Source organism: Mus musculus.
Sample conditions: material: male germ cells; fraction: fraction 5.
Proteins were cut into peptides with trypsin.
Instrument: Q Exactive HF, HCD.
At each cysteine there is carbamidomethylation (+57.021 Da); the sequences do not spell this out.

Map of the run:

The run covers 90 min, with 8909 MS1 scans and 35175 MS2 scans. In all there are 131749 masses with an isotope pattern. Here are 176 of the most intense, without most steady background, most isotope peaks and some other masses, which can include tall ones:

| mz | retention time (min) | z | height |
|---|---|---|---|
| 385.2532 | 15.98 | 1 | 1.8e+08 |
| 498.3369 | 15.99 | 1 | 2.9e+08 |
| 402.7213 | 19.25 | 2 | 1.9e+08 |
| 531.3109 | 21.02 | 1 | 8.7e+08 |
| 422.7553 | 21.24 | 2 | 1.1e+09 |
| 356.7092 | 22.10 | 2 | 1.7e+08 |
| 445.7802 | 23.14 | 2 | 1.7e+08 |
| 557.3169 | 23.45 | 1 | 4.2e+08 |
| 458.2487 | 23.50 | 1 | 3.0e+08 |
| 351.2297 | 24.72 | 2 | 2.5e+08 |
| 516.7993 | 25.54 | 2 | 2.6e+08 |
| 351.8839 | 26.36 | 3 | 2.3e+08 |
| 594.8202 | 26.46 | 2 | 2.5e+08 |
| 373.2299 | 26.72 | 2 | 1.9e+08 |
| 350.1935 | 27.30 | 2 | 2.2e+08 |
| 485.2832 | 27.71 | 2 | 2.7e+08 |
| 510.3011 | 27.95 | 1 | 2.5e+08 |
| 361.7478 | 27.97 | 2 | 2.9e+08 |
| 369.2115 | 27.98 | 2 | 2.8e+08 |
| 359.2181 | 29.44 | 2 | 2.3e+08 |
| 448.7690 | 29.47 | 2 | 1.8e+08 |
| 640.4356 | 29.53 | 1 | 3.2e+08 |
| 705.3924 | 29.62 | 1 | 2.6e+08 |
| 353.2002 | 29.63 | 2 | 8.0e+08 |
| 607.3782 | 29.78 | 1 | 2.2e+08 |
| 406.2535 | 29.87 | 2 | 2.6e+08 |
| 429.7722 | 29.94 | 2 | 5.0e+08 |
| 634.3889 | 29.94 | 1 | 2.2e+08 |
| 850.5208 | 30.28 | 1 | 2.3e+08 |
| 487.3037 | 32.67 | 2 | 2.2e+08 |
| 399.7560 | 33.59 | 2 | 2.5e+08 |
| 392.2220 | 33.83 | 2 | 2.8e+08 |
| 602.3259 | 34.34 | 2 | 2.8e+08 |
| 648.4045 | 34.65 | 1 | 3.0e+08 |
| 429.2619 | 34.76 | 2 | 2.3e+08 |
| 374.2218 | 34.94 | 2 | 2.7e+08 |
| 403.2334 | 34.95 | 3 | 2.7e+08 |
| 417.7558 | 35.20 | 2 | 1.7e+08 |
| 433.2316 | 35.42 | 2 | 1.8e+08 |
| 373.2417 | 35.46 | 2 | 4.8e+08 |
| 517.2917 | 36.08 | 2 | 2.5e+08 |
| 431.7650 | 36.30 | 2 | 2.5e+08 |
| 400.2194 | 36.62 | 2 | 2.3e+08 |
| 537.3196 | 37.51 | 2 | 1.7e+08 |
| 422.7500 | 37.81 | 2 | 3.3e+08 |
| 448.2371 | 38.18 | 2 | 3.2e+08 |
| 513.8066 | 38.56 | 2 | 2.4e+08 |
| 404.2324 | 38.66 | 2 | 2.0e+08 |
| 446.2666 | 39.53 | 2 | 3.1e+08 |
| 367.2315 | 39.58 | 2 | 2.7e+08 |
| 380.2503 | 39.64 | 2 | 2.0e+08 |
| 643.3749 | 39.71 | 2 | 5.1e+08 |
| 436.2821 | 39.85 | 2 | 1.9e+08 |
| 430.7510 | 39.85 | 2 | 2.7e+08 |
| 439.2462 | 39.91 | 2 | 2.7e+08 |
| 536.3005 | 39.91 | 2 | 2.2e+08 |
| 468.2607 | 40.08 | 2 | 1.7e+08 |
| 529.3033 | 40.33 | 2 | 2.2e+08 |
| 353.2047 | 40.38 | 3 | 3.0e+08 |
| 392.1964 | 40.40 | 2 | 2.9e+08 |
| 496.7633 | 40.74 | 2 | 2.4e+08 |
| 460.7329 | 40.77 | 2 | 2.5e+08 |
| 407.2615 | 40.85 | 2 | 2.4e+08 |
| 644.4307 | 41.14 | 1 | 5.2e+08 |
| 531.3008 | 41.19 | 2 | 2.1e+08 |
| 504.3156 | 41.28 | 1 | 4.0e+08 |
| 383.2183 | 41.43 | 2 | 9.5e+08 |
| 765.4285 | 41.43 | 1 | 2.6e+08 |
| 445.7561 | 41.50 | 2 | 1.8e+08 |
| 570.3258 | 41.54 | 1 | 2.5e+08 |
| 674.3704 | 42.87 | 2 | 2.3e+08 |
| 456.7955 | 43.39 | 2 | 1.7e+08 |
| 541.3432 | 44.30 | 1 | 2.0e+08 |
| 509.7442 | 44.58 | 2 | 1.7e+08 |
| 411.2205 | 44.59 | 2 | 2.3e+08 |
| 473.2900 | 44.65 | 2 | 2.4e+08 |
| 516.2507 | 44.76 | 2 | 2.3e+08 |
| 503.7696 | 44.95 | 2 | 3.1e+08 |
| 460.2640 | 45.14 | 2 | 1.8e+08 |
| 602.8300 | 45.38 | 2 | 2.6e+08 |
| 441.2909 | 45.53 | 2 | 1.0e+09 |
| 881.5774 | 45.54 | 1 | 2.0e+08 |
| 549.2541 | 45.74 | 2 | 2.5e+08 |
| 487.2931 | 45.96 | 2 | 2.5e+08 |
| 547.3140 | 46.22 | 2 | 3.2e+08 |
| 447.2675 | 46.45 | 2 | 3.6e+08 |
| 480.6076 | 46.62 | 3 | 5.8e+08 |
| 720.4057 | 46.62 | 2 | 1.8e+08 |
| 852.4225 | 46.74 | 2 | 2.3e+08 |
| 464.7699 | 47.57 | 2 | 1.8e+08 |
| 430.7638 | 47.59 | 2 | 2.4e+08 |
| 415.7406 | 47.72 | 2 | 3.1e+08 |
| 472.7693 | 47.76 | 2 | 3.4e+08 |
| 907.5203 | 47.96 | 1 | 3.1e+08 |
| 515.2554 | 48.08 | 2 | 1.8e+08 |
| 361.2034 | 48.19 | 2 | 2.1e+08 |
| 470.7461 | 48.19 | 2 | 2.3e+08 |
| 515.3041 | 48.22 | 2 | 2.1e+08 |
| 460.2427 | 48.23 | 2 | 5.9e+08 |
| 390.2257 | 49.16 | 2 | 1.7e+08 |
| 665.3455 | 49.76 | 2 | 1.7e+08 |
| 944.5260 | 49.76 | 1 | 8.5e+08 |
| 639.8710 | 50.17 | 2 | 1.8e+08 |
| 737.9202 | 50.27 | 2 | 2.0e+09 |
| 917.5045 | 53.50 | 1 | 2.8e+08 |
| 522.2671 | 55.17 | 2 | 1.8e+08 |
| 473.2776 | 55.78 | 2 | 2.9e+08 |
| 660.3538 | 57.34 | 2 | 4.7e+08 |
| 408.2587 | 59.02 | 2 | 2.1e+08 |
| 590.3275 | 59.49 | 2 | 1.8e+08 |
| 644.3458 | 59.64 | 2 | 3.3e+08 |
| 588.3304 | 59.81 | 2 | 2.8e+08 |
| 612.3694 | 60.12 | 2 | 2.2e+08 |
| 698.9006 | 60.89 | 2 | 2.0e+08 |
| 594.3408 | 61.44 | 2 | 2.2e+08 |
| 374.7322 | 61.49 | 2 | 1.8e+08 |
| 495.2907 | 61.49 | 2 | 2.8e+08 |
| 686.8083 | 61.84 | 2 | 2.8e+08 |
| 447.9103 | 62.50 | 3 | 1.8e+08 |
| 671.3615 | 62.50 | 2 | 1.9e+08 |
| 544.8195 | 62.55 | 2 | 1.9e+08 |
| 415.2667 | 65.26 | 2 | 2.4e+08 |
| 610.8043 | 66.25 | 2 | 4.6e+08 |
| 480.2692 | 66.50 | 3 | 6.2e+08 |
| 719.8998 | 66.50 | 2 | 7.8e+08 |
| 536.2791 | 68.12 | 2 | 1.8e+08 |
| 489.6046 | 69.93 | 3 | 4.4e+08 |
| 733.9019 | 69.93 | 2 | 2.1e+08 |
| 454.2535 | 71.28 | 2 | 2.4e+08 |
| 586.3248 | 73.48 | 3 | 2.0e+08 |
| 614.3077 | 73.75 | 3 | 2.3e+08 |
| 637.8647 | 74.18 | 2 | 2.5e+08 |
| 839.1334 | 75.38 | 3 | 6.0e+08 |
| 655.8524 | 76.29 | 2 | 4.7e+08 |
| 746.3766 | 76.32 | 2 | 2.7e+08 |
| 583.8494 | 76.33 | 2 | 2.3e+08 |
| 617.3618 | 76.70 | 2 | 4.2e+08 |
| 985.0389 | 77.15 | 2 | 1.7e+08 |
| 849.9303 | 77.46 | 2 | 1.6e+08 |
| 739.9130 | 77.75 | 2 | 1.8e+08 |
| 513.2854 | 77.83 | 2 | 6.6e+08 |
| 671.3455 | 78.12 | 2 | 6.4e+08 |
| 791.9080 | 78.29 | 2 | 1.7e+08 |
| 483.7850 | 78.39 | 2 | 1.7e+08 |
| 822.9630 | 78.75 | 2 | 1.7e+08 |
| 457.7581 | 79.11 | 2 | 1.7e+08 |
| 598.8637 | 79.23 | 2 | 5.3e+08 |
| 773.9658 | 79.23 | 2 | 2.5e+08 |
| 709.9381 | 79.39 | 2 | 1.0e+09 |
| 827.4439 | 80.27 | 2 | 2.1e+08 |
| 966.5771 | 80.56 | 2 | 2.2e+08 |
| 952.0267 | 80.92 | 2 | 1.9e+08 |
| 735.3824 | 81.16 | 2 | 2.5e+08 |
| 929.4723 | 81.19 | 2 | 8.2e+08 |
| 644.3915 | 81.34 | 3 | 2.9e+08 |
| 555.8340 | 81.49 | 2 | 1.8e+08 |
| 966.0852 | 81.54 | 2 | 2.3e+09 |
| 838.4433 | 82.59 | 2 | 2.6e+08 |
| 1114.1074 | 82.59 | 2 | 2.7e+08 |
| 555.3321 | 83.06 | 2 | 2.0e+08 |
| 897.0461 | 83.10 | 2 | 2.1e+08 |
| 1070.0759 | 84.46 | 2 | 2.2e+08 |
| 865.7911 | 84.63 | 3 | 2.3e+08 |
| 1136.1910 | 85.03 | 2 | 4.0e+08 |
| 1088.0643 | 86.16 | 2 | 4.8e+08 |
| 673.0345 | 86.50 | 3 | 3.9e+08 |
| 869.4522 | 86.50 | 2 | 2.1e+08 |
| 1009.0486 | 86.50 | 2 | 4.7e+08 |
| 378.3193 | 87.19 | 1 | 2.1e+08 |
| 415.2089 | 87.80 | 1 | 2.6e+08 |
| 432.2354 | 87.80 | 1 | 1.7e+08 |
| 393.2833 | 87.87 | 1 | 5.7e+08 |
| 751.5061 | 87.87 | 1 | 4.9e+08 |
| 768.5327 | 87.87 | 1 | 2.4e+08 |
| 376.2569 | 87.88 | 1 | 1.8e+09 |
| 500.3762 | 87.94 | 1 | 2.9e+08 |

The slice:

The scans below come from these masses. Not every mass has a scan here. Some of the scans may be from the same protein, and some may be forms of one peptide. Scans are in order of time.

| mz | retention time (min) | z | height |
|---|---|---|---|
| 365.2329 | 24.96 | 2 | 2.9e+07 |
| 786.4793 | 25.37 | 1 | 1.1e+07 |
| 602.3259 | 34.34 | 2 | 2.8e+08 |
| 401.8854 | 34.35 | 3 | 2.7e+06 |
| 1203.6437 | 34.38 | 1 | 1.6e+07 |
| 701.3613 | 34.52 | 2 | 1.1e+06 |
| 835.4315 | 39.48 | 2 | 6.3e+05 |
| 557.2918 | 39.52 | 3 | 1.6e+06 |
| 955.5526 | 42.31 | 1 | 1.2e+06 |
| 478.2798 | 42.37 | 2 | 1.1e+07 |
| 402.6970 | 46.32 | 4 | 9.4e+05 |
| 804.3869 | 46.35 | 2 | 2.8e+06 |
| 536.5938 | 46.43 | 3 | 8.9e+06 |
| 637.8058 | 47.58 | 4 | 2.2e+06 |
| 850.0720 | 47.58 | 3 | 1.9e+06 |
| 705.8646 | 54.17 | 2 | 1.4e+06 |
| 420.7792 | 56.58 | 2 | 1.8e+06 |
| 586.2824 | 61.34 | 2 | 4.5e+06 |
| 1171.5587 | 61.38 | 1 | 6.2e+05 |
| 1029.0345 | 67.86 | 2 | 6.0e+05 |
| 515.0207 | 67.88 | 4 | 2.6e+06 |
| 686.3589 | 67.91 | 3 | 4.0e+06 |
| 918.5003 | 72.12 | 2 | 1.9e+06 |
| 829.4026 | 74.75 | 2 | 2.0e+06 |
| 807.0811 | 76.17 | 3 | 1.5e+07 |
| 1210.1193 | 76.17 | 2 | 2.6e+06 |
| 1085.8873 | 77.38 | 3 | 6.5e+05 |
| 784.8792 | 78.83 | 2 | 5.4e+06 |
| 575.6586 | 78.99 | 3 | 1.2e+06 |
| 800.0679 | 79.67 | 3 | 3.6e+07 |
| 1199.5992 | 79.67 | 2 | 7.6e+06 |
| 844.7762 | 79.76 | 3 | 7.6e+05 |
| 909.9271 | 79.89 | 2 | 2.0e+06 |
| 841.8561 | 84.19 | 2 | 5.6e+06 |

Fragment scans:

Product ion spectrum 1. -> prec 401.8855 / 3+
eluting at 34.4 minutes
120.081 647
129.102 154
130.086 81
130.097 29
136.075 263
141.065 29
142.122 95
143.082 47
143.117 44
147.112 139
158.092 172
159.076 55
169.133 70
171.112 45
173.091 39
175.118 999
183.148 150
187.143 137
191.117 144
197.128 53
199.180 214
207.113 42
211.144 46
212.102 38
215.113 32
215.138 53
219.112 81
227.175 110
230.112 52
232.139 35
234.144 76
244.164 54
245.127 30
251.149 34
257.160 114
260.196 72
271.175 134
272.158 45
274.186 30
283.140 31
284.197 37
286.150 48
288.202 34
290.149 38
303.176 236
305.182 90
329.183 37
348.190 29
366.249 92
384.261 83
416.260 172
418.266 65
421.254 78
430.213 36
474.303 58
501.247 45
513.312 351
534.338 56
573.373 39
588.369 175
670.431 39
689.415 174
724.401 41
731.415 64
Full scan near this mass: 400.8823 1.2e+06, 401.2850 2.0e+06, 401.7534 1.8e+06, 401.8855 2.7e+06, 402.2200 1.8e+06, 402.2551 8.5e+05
Rank 1: FAAATGATPIAGR
Assignment confidence: near certain
Other contenders: -
Fragment ions: 175.118: y1 | 120.081: F immonium | 513.312: y5 | 303.176: y3 | 416.260: y4 | 158.092: y1-NH3 | 183.148: internal PI-CO | 191.117: a2 | 257.160: y5^2+ | 219.112: b2 | 159.076: internal TG | 230.112: internal ATG | 286.150: y3-NH3 | 143.082: internal AA | 211.144: internal PI | 501.247: b6-H2O | 724.401: y8-H2O | 173.091: internal AT | 212.102: internal ATG-H2O | 290.149: b3 | 329.183: y11^3+ | 232.139: y2 | 215.113: y2-NH3 | 141.065: internal TG-H2O

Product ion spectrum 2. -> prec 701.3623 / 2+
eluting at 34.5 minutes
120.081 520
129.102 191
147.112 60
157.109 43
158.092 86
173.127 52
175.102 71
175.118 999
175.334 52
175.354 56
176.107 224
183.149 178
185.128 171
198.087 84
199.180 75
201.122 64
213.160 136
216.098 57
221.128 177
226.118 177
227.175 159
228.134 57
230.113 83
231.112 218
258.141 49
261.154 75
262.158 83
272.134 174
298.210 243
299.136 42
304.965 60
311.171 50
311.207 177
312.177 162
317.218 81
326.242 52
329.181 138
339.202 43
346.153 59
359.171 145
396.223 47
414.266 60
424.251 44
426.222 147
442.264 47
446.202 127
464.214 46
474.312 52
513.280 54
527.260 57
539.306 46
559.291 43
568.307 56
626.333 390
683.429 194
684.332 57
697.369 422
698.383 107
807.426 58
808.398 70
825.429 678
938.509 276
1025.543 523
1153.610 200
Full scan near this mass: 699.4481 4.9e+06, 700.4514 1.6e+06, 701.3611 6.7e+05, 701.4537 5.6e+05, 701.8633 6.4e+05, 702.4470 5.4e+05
Rank 1: FTQSLQASLNHR
Assignment confidence: near certain
Other contenders: -
Fragment ions: 175.118: y1 | 825.429: y7 | 1025.543: y9 | 120.081: F immonium | 697.369: y6 | 626.333: y5 | 938.509: y8 | 231.112: b2-H2O | 1153.610: y10 | 221.128: a2 | 312.177: y2 | 426.222: y3 | 359.171: b3-H2O | 329.181: internal QSL | 446.202: b4-H2O | 158.092: y1-NH3 | 198.087: internal QS-H2O | 230.113: internal TQ | 808.398: y7-NH3 | 201.122: internal SL | 807.426: y7-H2O | 228.134: internal LN | 216.098: internal QS | 568.307: y10-H2O^2+ | 513.280: y9^2+ | 173.127: internal SL-CO | 311.171: internal QSL-H2O | 464.214: b4 | 539.306: y4 | 559.291: b5-H2O | 157.109: y1-H2O

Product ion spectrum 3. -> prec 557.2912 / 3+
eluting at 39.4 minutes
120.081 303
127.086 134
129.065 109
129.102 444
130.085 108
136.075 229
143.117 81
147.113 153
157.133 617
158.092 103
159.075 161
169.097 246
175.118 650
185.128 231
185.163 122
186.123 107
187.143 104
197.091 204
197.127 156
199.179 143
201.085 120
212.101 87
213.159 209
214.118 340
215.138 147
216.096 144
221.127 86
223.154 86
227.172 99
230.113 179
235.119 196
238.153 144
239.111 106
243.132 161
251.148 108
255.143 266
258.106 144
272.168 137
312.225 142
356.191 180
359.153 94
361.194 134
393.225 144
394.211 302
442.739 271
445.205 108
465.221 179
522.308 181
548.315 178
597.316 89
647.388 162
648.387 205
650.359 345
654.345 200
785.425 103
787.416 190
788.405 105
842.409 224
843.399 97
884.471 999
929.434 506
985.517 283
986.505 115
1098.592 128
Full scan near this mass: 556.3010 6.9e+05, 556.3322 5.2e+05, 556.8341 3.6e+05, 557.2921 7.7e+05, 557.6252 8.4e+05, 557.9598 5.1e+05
Rank 1: VNTGAELTPHQTFVR
Assignment confidence: near certain
Other contenders: -
Fragment ions: 884.471: y7 | 175.118: y1 | 650.359: y5 | 214.118: b2 | 120.081: F immonium | 394.211: y6^2+ | 985.517: y8 | 442.739: y7^2+ | 197.091: b2-NH3 | 787.416: y6 | 230.113: internal TGA | 258.106: internal GAE | 1098.592: y9 | 186.123: a2 | 158.092: y1-NH3 | 359.153: internal TGAE | 212.101: internal TGA-H2O

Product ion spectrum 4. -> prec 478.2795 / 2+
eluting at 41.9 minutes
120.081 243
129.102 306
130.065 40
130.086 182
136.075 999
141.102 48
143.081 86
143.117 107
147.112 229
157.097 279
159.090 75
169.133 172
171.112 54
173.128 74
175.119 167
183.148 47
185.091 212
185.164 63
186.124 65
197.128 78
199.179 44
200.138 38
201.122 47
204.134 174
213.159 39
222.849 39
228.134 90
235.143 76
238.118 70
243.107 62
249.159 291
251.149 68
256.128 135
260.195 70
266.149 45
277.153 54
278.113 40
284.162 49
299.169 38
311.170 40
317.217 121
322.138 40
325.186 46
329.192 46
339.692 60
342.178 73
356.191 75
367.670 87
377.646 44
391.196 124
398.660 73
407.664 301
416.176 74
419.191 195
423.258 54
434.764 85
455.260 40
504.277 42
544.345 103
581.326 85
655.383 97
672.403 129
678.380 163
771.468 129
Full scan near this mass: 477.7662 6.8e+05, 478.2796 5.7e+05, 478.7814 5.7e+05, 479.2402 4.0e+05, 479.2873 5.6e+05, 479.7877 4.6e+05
Rank 1: SPVQNILGK
Assignment confidence: near certain
Other contenders: -
Fragment ions: 129.102: y1-H2O | 157.097: a2 | 147.112: y1 | 185.091: b2 | 130.086: y1-NH3 | 204.134: y2 | 672.403: y6 | 771.468: y7 | 317.217: y3 | 544.345: y5 | 655.383: y6-NH3 | 434.764: y8^2+ | 356.191: internal QNI | 342.178: internal VQN | 186.124: y2-H2O | 284.162: b3 | 325.186: internal PVQ | 266.149: b3-H2O | 455.260: internal VQNI

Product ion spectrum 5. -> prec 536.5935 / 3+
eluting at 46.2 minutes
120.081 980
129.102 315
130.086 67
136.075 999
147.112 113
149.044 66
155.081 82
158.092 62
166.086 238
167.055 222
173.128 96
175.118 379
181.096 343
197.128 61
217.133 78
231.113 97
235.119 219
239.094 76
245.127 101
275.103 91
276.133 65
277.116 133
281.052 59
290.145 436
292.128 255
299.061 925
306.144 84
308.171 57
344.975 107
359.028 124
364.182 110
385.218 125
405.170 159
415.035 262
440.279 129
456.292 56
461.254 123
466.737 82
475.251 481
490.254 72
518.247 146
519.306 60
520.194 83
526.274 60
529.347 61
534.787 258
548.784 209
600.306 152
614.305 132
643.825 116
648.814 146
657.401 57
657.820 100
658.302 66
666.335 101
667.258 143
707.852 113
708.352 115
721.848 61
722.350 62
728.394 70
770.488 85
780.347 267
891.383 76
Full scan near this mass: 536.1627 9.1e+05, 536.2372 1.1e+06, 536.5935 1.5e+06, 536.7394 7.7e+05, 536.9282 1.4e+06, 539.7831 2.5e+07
Rank 1: RLDSSRPHFMSQF
Assignment confidence: near certain
Other contenders: -
Fragment ions: 120.081: F immonium | 475.251: b8^2+ | 166.086: y1 | 548.784: b9^2+ | 648.814: b11-H2O^2+ | 277.116: y2-NH3 | 614.305: b10^2+ | 385.218: b3 | 657.820: b11^2+ | 466.737: b8-NH3^2+ | 276.133: y2-H2O | 722.350: b12^2+ M+1 | 721.848: b12^2+

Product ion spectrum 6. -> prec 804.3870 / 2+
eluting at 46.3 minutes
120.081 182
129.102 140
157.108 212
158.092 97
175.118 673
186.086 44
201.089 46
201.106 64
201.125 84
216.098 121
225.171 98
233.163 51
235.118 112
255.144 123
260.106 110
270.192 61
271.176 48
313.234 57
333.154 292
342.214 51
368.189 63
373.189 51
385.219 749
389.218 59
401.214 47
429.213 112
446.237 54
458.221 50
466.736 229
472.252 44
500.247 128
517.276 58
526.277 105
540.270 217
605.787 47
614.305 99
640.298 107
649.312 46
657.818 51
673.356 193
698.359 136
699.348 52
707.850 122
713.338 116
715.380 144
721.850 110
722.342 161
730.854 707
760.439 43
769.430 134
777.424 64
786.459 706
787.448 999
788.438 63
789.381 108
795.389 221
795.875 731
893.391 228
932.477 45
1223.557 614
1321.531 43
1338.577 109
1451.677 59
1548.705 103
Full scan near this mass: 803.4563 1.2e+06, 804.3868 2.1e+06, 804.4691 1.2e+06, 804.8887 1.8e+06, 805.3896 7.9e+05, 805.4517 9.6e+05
The same neutral mass as scan 5, in a different charge state and at about the same time. The peaks in common include that scan's b3, b10^2+, b11^2+ and b12^2+.
Rank 1: RLDSSRPHFMSQF
Assignment confidence: near certain
Other contenders: -
Fragment ions: 385.219: b3 | 795.875: prec-NH3^2+ | 1223.557: y10 | 466.736: b8-NH3^2+ | 893.391: y7 | 795.389: prec-H2O^2+ | 540.270: b9-NH3^2+ | 120.081: F immonium | 715.380: b6 | 698.359: b6-NH3 | 713.338: b12-NH3^2+ | 721.850: b12^2+ | 1338.577: y11 | 614.305: b10^2+ | 368.189: b3-NH3 | 270.192: b2 | 1451.677: y12 | 657.818: b11^2+ | 605.787: b10-NH3^2+ | 649.312: b11-NH3^2+ | 932.477: b8-NH3 | 472.252: b4

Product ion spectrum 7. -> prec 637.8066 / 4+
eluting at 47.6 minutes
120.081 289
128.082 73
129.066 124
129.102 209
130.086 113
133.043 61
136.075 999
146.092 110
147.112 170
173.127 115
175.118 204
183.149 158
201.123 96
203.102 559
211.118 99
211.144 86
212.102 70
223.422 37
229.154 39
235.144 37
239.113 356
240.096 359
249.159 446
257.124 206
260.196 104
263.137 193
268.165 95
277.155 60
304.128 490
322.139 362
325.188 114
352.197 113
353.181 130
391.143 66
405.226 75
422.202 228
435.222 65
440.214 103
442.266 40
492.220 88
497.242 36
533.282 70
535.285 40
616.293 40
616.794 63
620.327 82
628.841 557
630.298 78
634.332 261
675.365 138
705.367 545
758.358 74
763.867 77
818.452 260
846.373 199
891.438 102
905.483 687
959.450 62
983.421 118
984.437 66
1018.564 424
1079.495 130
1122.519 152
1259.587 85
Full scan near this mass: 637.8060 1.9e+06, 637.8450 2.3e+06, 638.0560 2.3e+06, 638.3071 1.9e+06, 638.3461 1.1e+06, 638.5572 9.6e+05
Rank 1: YIQRPDYADHPLGMSESEQALK
Assignment confidence: very likely
Other contenders: -
Fragment ions: 136.075: Y immonium | 249.159: a2 | 129.102: y1-H2O | 147.112: y1 | 1122.519: b9 | 675.365: y6 | 1079.495: y10 | 130.086: y1-NH3 | 260.196: y2 | 891.438: y8 | 268.165: internal PLG | 1259.587: b10 | 630.298: b10^2+ | 763.867: b13^2+ | 405.226: internal HPLG | 277.155: b2 | 442.266: y4-NH3 | 497.242: internal QRPD

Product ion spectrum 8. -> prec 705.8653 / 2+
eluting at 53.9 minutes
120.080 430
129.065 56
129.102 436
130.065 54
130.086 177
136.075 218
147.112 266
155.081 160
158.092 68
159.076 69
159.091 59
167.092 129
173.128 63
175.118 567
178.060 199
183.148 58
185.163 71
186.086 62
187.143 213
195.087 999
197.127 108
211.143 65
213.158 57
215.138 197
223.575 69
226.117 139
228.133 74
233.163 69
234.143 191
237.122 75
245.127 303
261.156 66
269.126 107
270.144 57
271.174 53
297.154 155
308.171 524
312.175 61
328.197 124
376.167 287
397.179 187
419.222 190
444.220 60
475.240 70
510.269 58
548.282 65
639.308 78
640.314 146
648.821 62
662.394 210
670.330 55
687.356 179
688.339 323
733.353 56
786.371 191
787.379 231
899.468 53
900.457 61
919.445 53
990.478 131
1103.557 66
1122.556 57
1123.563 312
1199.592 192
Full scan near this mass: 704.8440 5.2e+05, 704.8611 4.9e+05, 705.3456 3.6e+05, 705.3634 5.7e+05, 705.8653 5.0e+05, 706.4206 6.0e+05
Rank 1: GHLIAWANNMGVK
Assignment confidence: near certain
Other contenders: -
Fragment ions: 195.087: b2 | 308.171: b3 | 129.102: y1-H2O | 147.112: y1 | 130.086: y1-NH3 | 990.478: y9 | 167.092: a2 | 1103.557: y10 | 548.282: y5 | 159.091: W immonium | 733.353: y7 | 919.445: y8

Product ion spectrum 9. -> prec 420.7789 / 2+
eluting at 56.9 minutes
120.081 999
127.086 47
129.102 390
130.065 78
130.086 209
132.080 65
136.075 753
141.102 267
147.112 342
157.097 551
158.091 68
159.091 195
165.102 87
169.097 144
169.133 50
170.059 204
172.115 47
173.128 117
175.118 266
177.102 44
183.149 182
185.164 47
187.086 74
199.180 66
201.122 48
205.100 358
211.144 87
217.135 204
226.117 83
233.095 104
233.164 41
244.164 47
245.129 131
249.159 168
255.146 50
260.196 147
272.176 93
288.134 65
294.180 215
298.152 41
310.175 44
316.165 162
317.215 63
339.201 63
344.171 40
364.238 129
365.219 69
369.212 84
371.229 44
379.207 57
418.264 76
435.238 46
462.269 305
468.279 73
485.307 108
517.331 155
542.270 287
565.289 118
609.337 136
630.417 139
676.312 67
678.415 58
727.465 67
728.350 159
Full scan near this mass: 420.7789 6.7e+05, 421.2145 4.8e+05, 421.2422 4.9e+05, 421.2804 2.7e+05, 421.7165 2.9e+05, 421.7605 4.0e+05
Rank 1: LPLSAVLK
Assignment confidence: very likely
Other contenders: -
Fragment ions: 129.102: y1-H2O | 147.112: y1 | 130.086: y1-NH3 | 183.149: a2 | 517.331: y5 | 260.196: y2 | 630.417: y6 | 364.238: y7^2+ | 211.144: b2 | 727.465: y7

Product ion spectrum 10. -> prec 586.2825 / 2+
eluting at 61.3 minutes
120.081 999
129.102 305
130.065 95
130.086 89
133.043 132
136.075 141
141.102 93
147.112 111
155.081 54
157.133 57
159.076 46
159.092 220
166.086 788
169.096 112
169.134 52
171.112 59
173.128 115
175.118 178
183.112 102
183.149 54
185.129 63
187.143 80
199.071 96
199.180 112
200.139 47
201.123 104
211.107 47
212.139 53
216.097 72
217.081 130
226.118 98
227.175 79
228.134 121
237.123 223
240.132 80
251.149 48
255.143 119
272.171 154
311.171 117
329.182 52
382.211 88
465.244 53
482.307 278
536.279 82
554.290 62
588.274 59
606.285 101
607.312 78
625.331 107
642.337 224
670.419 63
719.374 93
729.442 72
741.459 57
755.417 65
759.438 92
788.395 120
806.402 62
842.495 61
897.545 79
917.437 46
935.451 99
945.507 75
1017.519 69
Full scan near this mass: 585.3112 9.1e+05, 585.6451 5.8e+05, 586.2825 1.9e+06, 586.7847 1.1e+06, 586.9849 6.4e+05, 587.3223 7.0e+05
Rank 1: KNFESLSEAF
Assignment confidence: near certain
Other contenders: -
Fragment ions: 120.081: F immonium | 166.086: y1 | 237.123: y2 | 788.395: b7-H2O | 606.285: b5 | 935.451: b8 | 226.118: b2-NH3 | 719.374: b6 | 806.402: b7 | 588.274: b5-H2O | 917.437: b8-H2O

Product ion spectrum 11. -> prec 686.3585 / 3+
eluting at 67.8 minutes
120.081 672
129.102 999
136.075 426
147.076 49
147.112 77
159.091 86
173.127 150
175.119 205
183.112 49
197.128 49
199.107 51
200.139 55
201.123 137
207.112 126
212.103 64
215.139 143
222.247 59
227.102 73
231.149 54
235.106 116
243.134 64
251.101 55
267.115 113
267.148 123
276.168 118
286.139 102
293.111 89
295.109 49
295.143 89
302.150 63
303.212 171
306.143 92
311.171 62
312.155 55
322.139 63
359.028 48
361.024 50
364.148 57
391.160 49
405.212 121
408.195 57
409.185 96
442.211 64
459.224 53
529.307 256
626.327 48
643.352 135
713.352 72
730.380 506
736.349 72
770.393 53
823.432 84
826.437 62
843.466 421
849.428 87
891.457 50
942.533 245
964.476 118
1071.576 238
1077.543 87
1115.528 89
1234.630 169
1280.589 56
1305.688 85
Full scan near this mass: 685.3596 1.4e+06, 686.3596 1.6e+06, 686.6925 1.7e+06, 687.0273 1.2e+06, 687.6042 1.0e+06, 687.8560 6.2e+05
Rank 1: FKEISFAYEVLSNPEKR
Assignment confidence: near certain
Other contenders: -
Fragment ions: 120.081: F immonium | 730.380: y6 | 136.075: Y immonium | 843.466: y7 | 529.307: y4 | 942.533: y8 | 1071.576: y9 | 175.119: y1 | 303.212: y2 | 1234.630: y10 | 173.127: internal IS-CO | 215.139: internal EI-CO | 201.123: internal IS | 643.352: y5 | 207.112: internal SF-CO | 405.212: b3 | 276.168: b2 | 235.106: internal SF | 306.143: internal SFA | 1115.528: b9 | 293.111: internal YE | 1305.688: y11 | 823.432: b7 | 227.102: internal PE | 713.352: y6-NH3 | 243.134: internal EI | 212.103: internal NP | 826.437: y7-NH3 | 364.148: internal AYE | 770.393: y13^2+ | 199.107: internal PE-CO | 891.457: y15^2+ | 183.112: internal IS-H2O | 626.327: y5-NH3

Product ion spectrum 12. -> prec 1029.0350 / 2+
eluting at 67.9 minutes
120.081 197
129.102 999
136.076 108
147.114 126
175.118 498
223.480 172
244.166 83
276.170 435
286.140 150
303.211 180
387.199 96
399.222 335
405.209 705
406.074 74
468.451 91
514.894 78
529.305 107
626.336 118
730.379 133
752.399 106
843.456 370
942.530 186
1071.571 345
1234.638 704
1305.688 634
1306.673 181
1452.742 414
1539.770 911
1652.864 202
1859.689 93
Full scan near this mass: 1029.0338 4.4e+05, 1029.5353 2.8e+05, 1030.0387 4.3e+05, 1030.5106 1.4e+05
The same neutral mass as scan 11, at another charge and at about the same time. Recurring here: that scan's y2, y4, y6, y7, y8, y9, y10 and y11.
Rank 1: FKEISFAYEVLSNPEKR
Assignment confidence: near certain
Other contenders: -
Fragment ions: 1539.770: y13 | 405.209: b3 | 1234.638: y10 | 1305.688: y11 | 175.118: y1 | 276.170: b2 | 1452.742: y12 | 843.456: y7 | 1071.571: y9 | 1652.864: y14 | 120.081: F immonium | 942.530: y8 | 303.211: y2 | 730.379: y6 | 136.076: Y immonium | 529.305: y4 | 752.399: b6 | 387.199: b3-H2O

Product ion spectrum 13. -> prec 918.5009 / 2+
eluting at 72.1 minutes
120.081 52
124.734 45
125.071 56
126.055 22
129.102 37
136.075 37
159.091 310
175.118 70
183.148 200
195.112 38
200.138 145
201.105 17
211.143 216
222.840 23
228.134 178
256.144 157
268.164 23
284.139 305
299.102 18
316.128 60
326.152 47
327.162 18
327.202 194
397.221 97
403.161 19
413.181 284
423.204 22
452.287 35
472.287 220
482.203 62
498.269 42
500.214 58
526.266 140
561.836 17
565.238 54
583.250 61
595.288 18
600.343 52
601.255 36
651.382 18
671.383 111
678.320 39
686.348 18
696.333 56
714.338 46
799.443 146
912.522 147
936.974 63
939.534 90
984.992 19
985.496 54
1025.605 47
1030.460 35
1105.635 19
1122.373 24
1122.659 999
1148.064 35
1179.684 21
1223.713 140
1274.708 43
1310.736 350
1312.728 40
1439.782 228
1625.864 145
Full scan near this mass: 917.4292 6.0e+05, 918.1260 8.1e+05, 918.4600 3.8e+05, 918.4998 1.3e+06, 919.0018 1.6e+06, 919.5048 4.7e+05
Rank 1: LPWESTPILQAQPVTR
Assignment confidence: near certain
Other contenders: -
Fragment ions: 1122.659: y10 | 1310.736: y12 | 159.091: W immonium | 284.139: internal PW | 413.181: internal PWE | 1439.782: y13 | 472.287: y4 | 211.143: b2 | 183.148: a2 | 256.144: internal PW-CO | 912.522: y8 | 799.443: y7 | 1625.864: y14 | 526.266: b4 | 1223.713: y11 | 671.383: y6 | 397.221: b3 | 175.118: y1 | 316.128: internal WE | 500.214: internal PWES | 696.333: b6-H2O | 600.343: y5 | 1025.605: y9 | 714.338: b6 | 498.269: a4 | 452.287: internal PILQ | 403.161: internal WES | 1105.635: y10-NH3 | 651.382: internal PILQAQ | 686.348: a6 | 595.288: b5-H2O | 561.836: y10^2+

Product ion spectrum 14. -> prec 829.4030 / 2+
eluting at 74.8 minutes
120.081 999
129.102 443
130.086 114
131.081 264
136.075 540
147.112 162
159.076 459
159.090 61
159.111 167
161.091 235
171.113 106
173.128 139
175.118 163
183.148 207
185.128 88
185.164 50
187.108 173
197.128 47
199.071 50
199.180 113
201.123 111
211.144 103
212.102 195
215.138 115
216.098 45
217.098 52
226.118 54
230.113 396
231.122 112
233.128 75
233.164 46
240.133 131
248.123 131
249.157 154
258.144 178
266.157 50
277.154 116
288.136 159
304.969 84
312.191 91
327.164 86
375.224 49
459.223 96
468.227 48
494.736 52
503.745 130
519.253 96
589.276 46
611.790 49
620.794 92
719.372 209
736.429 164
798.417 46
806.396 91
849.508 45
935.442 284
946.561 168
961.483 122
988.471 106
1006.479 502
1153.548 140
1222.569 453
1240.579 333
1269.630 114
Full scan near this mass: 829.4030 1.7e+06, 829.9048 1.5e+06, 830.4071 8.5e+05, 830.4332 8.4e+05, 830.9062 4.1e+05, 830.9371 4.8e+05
Against scan 10, this peptide measures about 486.24 Da heavier. Recurring here: scan 10's b6, b7 and b8.
Rank 1: KNFESLSEAFSVASAA
Assignment confidence: near certain
Other contenders: -
Fragment ions: 120.081: F immonium | 1006.479: b9 | 159.076: internal AS | 1222.569: b11-H2O | 230.113: y3-H2O | 1240.579: b11 | 935.442: b8 | 131.081: internal AS-CO | 161.091: y2 | 719.372: b6 | 258.144: internal SVA | 187.108: internal SV | 159.111: internal SV-CO | 1153.548: b10 | 173.128: internal SL-CO | 248.123: y3 | 240.133: internal SVA-H2O | 503.745: b9^2+ | 201.123: internal SL | 988.471: b9-H2O | 171.113: internal VA | 459.223: b8-H2O^2+ | 519.253: b4 | 620.794: b11^2+ | 806.396: b7 | 226.118: b2-NH3 | 494.736: b9-H2O^2+ | 611.790: b11-H2O^2+ | 468.227: b8^2+

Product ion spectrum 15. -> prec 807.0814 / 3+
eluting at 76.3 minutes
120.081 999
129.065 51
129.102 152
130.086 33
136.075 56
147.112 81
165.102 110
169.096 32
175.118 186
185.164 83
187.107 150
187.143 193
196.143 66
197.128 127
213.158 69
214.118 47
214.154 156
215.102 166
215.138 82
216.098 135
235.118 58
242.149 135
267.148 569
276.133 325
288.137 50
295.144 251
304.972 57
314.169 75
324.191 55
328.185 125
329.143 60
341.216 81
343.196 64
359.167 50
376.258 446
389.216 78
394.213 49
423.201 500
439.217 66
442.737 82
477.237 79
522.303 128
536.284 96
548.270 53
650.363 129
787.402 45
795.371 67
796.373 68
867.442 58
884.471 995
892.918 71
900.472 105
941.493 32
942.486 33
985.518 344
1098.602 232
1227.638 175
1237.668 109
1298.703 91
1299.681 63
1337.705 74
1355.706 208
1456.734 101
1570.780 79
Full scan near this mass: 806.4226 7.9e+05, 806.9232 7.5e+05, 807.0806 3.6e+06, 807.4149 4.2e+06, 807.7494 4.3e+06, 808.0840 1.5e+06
Relative to scan 3, this peptide measures about 749.37 Da heavier. The peaks in common include that scan's y1, y5, y6^2+, y7, y7^2+, y8 and y9.
Rank 1: FFQLVDVNTGAELTPHQTFVR
Assignment confidence: near certain
Other contenders: -
Fragment ions: 120.081: F immonium | 884.471: y7 | 267.148: a2 | 423.201: b3 | 985.518: y8 | 276.133: internal FQ | 295.144: b2 | 1098.602: y9 | 1355.706: y12 | 187.143: internal LT-CO | 175.118: y1 | 1227.638: y10 | 215.102: internal VD | 214.154: internal QL-CO | 187.107: internal VD-CO | 242.149: internal QL | 216.098: internal NT | 650.363: y5 | 522.303: y4 | 197.128: internal LT-H2O | 328.185: internal LVD | 1456.734: y13 | 536.284: b4 | 1298.703: y11 | 185.164: internal LV-CO | 215.138: internal LT | 442.737: y7^2+ | 341.216: internal QLV | 1570.780: y14 | 389.216: internal FQL | 314.169: internal VDV | 1337.705: y12-H2O | 213.158: internal LV | 329.143: internal DVN | 235.118: internal PH | 867.442: y7-NH3 | 129.065: internal GA | 394.213: y6^2+ | 214.118: internal VN | 942.486: y17^2+

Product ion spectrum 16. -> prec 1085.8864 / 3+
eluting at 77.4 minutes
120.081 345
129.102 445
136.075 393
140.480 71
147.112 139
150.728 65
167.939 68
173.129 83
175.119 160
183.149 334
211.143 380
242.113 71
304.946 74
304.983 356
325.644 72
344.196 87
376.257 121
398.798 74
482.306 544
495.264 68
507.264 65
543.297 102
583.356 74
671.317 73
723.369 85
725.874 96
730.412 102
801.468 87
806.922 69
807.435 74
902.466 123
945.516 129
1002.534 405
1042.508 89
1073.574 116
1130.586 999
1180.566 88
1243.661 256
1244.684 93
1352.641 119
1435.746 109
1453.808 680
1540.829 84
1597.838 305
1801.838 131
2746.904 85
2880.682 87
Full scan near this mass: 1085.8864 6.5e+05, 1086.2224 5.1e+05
Rank 1: GPSPRPPAAAYDTAGTFGSPLLGAGGSAFTPPLR isolated at M+1
Assignment confidence: near certain
Other contenders: -
Fragment ions: 1130.586: y12 | 1453.808: y15 | 482.306: y4 | 1002.534: y10 | 136.075: Y immonium | 211.143: internal PL | 120.081: F immonium | 183.149: internal PL-CO | 1597.838: y17 | 1243.661: y13 | 175.119: y1 | 1801.838: b19 | 945.516: y9 | 902.466: b10 | 1352.641: b14 | 1073.574: y11 | 730.412: y6 | 1180.566: b12 | 801.468: y7 | 1540.829: y16 | 583.356: y5 | 242.113: b3 | 495.264: b5

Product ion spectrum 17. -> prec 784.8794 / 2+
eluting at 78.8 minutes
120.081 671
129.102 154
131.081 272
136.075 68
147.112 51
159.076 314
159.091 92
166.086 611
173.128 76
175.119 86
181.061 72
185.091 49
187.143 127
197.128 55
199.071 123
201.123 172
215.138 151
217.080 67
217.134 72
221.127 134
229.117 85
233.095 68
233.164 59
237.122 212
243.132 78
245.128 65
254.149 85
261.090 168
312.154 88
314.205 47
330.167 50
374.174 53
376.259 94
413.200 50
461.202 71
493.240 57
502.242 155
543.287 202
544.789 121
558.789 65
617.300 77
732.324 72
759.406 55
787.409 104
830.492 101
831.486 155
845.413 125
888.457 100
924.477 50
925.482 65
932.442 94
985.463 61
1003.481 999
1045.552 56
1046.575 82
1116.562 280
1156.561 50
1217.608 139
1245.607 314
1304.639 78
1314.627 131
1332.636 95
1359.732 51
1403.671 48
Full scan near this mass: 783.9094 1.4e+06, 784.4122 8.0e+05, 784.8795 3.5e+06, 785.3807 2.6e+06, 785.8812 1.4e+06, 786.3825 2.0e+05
Rank 1: ASLDRPFTDLESAF
Assignment confidence: near certain
Other contenders: -
Fragment ions: 1003.481: b9 | 120.081: F immonium | 166.086: y1 | 1245.607: b11 | 159.076: b2 | 1116.562: b10 | 131.081: a2 | 237.122: y2 | 543.287: b5 | 201.123: internal SL | 502.242: b9^2+ | 215.138: internal LE-CO | 1217.608: a11 | 1314.627: b12-H2O | 199.071: internal TD-H2O | 787.409: b7 | 888.457: b8 | 1332.636: b12 | 312.154: internal TDL-H2O | 229.117: internal LD | 254.149: b3-H2O | 1304.639: a12 | 243.132: internal LE | 173.128: internal SL-CO | 217.134: internal PF-CO | 461.202: internal PFTD | 217.080: internal TD | 558.789: b10^2+ | 245.128: internal PF | 985.463: b9-H2O | 493.240: b9-H2O^2+ | 330.167: internal TDL | 1403.671: b13

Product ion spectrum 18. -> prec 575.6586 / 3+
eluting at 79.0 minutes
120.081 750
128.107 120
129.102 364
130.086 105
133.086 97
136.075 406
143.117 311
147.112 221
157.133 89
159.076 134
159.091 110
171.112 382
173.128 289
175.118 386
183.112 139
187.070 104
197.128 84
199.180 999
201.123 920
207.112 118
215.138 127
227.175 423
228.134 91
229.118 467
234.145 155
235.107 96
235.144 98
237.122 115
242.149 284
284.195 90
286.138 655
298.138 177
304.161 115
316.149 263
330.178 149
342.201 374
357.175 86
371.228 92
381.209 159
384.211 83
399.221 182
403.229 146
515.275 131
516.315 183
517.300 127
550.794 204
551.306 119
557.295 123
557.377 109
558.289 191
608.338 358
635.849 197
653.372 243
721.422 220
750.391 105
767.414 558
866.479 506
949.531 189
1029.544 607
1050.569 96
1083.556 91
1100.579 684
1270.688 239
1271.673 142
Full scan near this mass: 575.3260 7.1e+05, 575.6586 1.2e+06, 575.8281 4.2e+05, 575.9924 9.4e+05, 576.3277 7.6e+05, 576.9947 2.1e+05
Rank 1: ILDIGLAYVNHLVER
Assignment confidence: near certain
Other contenders: -
Fragment ions: 199.180: a2 | 201.123: internal LD-CO | 1100.579: y9 | 286.138: internal DIG | 1029.544: y8 | 767.414: y6 | 866.479: y7 | 229.118: internal LD | 227.175: b2 | 136.075: Y immonium | 175.118: y1 | 171.112: internal IG | 342.201: b3 | 143.117: internal IG-CO | 242.149: internal GLA | 653.372: y5 | 1270.688: y11 | 550.794: y9^2+ | 635.849: y11^2+ | 516.315: y4 | 399.221: internal LDIG | 403.229: y3 | 515.275: y8^2+ | 207.112: internal AY-CO | 304.161: y2 | 750.391: y6-NH3 | 235.107: internal AY | 1083.556: y9-NH3 | 284.195: internal IGL | 384.211: y6^2+

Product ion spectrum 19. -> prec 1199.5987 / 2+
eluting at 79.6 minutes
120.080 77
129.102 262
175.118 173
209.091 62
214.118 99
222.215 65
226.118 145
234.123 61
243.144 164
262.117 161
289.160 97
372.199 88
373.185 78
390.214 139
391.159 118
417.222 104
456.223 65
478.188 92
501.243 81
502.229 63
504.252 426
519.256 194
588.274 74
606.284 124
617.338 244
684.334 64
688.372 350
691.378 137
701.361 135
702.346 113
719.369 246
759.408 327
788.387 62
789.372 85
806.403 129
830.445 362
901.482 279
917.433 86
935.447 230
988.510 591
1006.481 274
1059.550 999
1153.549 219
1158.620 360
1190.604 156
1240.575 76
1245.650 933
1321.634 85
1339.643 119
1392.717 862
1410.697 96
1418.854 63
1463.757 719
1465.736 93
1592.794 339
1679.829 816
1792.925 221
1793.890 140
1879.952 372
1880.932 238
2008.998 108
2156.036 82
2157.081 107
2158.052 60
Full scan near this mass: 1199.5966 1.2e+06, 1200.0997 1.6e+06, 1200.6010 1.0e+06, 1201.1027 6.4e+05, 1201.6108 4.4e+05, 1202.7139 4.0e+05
Compared with scan 14, the neutral mass is about 740.39 Da heavier. Recurring here: scan 14's b4, b6, b7, b8, b9, b10 and b11. Moved by the same mass: that scan's y2 to 901.482 (y9 here), y3 to 988.510 (y10 here).
Rank 1: KNFESLSEAFSVASAAAALSQNR
Assignment confidence: near certain
Other contenders: -
Fragment ions: 1059.550: y11 | 1245.650: y13 | 1392.717: y14 | 1679.829: y17 | 1463.757: y15 | 988.510: y10 | 504.252: y4 | 1879.952: y19 | 830.445: y8 | 1158.620: y12 | 688.372: y6 | 1592.794: y16 | 759.408: y7 | 901.482: y9 | 1006.481: b9 | 719.369: b6 | 617.338: y5 | 935.447: b8 | 1792.925: y18 | 1153.549: b10 | 519.256: b4 | 175.118: y1 | 243.144: b2 | 262.117: internal NF | 1190.604: prec-H2O^2+ | 226.118: b2-NH3 | 390.214: b3 | 691.378: a6 | 701.361: b6-H2O | 806.403: b7 | 606.284: b5 | 1339.643: b12 | 391.159: internal NFE | 702.346: b6-NH3 | 2008.998: y20 | 417.222: y3 | 214.118: internal AAA | 289.160: y2 | 1410.697: b13 | 372.199: b3-H2O | 917.433: b8-H2O | 1321.634: b12-H2O | 789.372: b7-NH3 | 2156.036: y21 | 501.243: b4-H2O | 373.185: b3-NH3 | 120.080: F immonium | 1240.575: b11 | 588.274: b5-H2O | 502.229: b4-NH3 | 788.387: b7-H2O | 234.123: internal NF-CO

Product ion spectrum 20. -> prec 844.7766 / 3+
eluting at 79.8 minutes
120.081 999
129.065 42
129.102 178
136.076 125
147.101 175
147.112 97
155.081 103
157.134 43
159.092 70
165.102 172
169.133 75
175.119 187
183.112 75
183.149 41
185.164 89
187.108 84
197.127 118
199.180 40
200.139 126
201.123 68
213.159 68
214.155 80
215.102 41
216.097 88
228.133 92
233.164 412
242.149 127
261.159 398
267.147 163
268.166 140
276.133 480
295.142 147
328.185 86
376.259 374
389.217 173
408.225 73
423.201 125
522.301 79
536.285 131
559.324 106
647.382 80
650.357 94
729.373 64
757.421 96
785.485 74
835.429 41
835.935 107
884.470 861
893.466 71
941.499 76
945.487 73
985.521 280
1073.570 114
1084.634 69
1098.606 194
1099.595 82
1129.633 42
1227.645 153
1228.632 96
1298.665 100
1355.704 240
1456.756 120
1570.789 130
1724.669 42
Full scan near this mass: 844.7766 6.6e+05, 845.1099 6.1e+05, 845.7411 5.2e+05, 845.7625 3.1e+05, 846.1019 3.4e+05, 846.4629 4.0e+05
Relative to scan 15, the neutral mass is about 113.09 Da heavier. Shared peaks include scan 15's y5, y7, y8, y9, y10, y12, y13 and y14. Shifted by that mass: scan 15's b2 to 408.225 (b3 here), b3 to 536.285 (b4 here).
Rank 1: LFFQLVDVNTGAELTPHQTFVR
Assignment confidence: near certain
Other contenders: -
Fragment ions: 120.081: F immonium | 884.470: y7 | 276.133: internal FQ | 233.164: a2 | 261.159: b2 | 985.521: y8 | 1355.704: y12 | 1098.606: y9 | 175.119: y1 | 389.217: internal FQL | 267.147: internal FF-CO | 1227.645: y10 | 295.142: internal FF | 536.285: b4 | 1570.789: y14 | 242.149: internal QL | 423.201: internal FFQ | 1456.756: y13 | 1298.665: y11 | 650.357: y5 | 185.164: internal LV-CO | 216.097: internal NT | 328.185: internal LVD | 187.108: internal VD-CO | 214.155: internal QL-CO | 522.301: y4 | 408.225: b3 | 213.159: internal LV | 129.065: internal GA | 215.102: internal VD | 835.429: y15^2+

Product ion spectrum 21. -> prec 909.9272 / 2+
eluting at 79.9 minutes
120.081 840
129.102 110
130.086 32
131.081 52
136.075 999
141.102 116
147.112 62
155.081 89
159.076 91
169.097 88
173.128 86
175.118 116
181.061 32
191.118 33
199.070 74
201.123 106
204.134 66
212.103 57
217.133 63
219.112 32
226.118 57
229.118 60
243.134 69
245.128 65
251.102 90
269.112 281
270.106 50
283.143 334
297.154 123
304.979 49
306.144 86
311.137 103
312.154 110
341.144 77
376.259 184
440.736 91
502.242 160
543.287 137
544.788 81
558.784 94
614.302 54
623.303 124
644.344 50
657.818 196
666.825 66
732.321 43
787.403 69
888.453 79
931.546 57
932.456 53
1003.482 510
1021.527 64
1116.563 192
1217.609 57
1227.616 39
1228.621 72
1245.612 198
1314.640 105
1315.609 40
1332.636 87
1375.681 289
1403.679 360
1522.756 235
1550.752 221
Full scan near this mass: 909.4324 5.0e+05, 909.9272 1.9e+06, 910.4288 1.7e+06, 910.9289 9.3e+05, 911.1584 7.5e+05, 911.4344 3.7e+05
Against scan 17, this peptide measures about 250.10 Da heavier. Shared peaks include that scan's b8, b9, b9^2+, b10, b10^2+, b11, b12 and b13.
Rank 1: ASLDRPFTDLESAFYS
Assignment confidence: near certain
Other contenders: -
Fragment ions: 136.075: Y immonium | 120.081: F immonium | 1003.482: b9 | 1403.679: b13 | 283.143: internal FY-CO | 1375.681: a13 | 269.112: y2 | 1522.756: a14 | 1550.752: b14 | 1245.612: b11 | 657.818: b12-H2O^2+ | 1116.563: b10 | 502.242: b9^2+ | 543.287: b5 | 623.303: b11^2+ | 201.123: internal SL | 1314.640: b12-H2O | 311.137: internal FY | 558.784: b10^2+ | 159.076: b2 | 251.102: y2-H2O | 1332.636: b12 | 173.128: internal SL-CO | 306.144: internal SAF | 888.453: b8 | 243.134: internal LE | 787.403: b7 | 666.825: b12^2+ | 245.128: internal PF | 217.133: internal PF-CO | 229.118: internal LD | 1217.609: a11 | 614.302: b11-H2O^2+ | 131.081: a2 | 1315.609: b12-NH3 | 191.118: internal AF-CO | 219.112: internal AF

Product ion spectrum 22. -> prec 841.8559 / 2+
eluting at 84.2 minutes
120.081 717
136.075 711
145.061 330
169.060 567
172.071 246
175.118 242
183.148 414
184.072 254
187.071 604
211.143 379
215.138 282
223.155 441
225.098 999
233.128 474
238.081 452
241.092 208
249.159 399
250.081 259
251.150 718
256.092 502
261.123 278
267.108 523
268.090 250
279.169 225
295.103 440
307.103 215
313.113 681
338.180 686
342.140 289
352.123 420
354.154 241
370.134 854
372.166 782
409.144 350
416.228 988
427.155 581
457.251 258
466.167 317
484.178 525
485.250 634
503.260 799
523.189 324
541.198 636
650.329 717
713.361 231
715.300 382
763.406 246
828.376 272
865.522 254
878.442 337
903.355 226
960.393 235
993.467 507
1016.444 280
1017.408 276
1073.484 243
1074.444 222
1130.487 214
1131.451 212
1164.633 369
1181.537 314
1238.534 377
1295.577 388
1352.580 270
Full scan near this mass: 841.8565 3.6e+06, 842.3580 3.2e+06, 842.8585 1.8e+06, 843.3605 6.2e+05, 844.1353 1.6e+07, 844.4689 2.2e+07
Rank 1: EGSGGGGGMDDIFSHIF
Assignment confidence: near certain
Other contenders: -
Fragment ions: 225.098: internal SH | 416.228: y3 | 370.134: b5-H2O | 503.260: y4 | 372.166: internal FSH | 251.150: internal HI | 120.081: F immonium | 650.329: y5 | 338.180: internal SHI | 313.113: b4-H2O | 541.198: b8-H2O | 485.250: y4-H2O | 187.071: b2 | 427.155: b6-H2O | 169.060: b2-H2O | 484.178: b7-H2O | 993.467: y8 | 256.092: b3-H2O | 223.155: internal HI-CO | 1295.577: y12 | 1238.534: y11 | 878.442: y7 | 145.061: internal GS | 1181.537: y10 | 1352.580: y13 | 172.071: internal GGG | 763.406: y6 | 354.154: internal FSH-H2O | 279.169: y2

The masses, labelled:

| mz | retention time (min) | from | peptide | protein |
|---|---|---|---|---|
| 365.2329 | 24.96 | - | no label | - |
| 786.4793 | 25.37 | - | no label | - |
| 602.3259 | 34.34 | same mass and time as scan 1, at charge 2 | FAAATGATPIAGR | Rpsa |
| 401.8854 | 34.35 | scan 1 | FAAATGATPIAGR | Rpsa |
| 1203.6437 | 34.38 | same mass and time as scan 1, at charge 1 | FAAATGATPIAGR | Rpsa |
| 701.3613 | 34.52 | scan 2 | FTQSLQASLNHR | Espl1 |
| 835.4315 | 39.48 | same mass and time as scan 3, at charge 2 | VNTGAELTPHQTFVR | Rpn2 |
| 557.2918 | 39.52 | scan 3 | VNTGAELTPHQTFVR | Rpn2 |
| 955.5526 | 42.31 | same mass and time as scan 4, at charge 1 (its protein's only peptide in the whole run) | SPVQNILGK | Xlr (rests on one peptide) |
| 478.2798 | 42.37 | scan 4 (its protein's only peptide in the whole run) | SPVQNILGK | Xlr (rests on one peptide) |
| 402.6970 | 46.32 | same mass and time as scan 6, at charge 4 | RLDSSRPHFMSQF | Metap1 |
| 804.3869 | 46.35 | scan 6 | RLDSSRPHFMSQF | Metap1 |
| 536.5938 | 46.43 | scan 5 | RLDSSRPHFMSQF | Metap1 |
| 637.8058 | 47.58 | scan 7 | YIQRPDYADHPLGMSESEQALK | Metap1 |
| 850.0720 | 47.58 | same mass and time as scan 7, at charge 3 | YIQRPDYADHPLGMSESEQALK | Metap1 |
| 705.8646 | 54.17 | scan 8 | GHLIAWANNMGVK | Vps41 |
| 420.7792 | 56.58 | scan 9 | LPLSAVLK | Espl1 |
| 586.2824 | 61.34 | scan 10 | KNFESLSEAF | Rpn2 |
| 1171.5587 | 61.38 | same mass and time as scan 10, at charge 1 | KNFESLSEAF | Rpn2 |
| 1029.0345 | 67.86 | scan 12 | FKEISFAYEVLSNPEKR | Dnaja2 |
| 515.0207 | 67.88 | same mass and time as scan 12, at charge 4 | FKEISFAYEVLSNPEKR | Dnaja2 |
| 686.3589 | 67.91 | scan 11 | FKEISFAYEVLSNPEKR | Dnaja2 |
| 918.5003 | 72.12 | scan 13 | LPWESTPILQAQPVTR | Espl1 |
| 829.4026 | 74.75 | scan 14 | KNFESLSEAFSVASAA | Rpn2 |
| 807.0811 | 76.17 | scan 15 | FFQLVDVNTGAELTPHQTFVR | Rpn2 |
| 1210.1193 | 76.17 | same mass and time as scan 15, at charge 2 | FFQLVDVNTGAELTPHQTFVR | Rpn2 |
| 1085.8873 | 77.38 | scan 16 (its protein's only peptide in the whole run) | GPSPRPPAAAYDTAGTFGSPLLGAGGSAFTPPLR isolated at M+1 | Ppp1r13l (rests on one peptide) |
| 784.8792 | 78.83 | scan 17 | ASLDRPFTDLESAF | Rpn2 |
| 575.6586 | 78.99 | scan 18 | ILDIGLAYVNHLVER | Vps41 |
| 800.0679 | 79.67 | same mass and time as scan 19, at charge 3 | KNFESLSEAFSVASAAAALSQNR | Rpn2 |
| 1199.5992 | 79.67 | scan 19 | KNFESLSEAFSVASAAAALSQNR | Rpn2 |
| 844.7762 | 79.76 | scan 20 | LFFQLVDVNTGAELTPHQTFVR | Rpn2 |
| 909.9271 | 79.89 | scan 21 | ASLDRPFTDLESAFYS | Rpn2 |
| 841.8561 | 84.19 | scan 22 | EGSGGGGGMDDIFSHIF | Dnaja2 |

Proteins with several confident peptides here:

- Scans 2, 9 and 13: 3 peptides of Separin (Espl1, P60330). These scans cover residues 1193-1204, 1744-1751 and 1898-1913 of its 2118 residues.
- Scans 3, 10, 14, 15, 17, 19, 20 and 21: 8 peptides of Dolichyl-diphosphooligosaccharide--protein glycosyltransferase subunit 2 (Rpn2, Q9DBG6). These scans cover residues 39-54, 244-266 and 416-437 of its 631 residues.
- Scans 5, 6 and 7: 2 peptides of Methionine aminopeptidase 1 (Metap1, Q8BP48). These scans cover residues 102-123 and 374-386 of its 386 residues.
- Scans 8 and 18: 2 peptides of Vacuolar protein sorting-associated protein 41 homolog (Vps41, Q5KU39). These scans cover residues 180-192 and 393-407 of its 853 residues.
- Scans 11, 12 and 22: 2 peptides of DnaJ homolog subfamily A member 2 (Dnaja2, Q9QYJ0). These scans cover residues 47-63 and 76-92 of its 412 residues.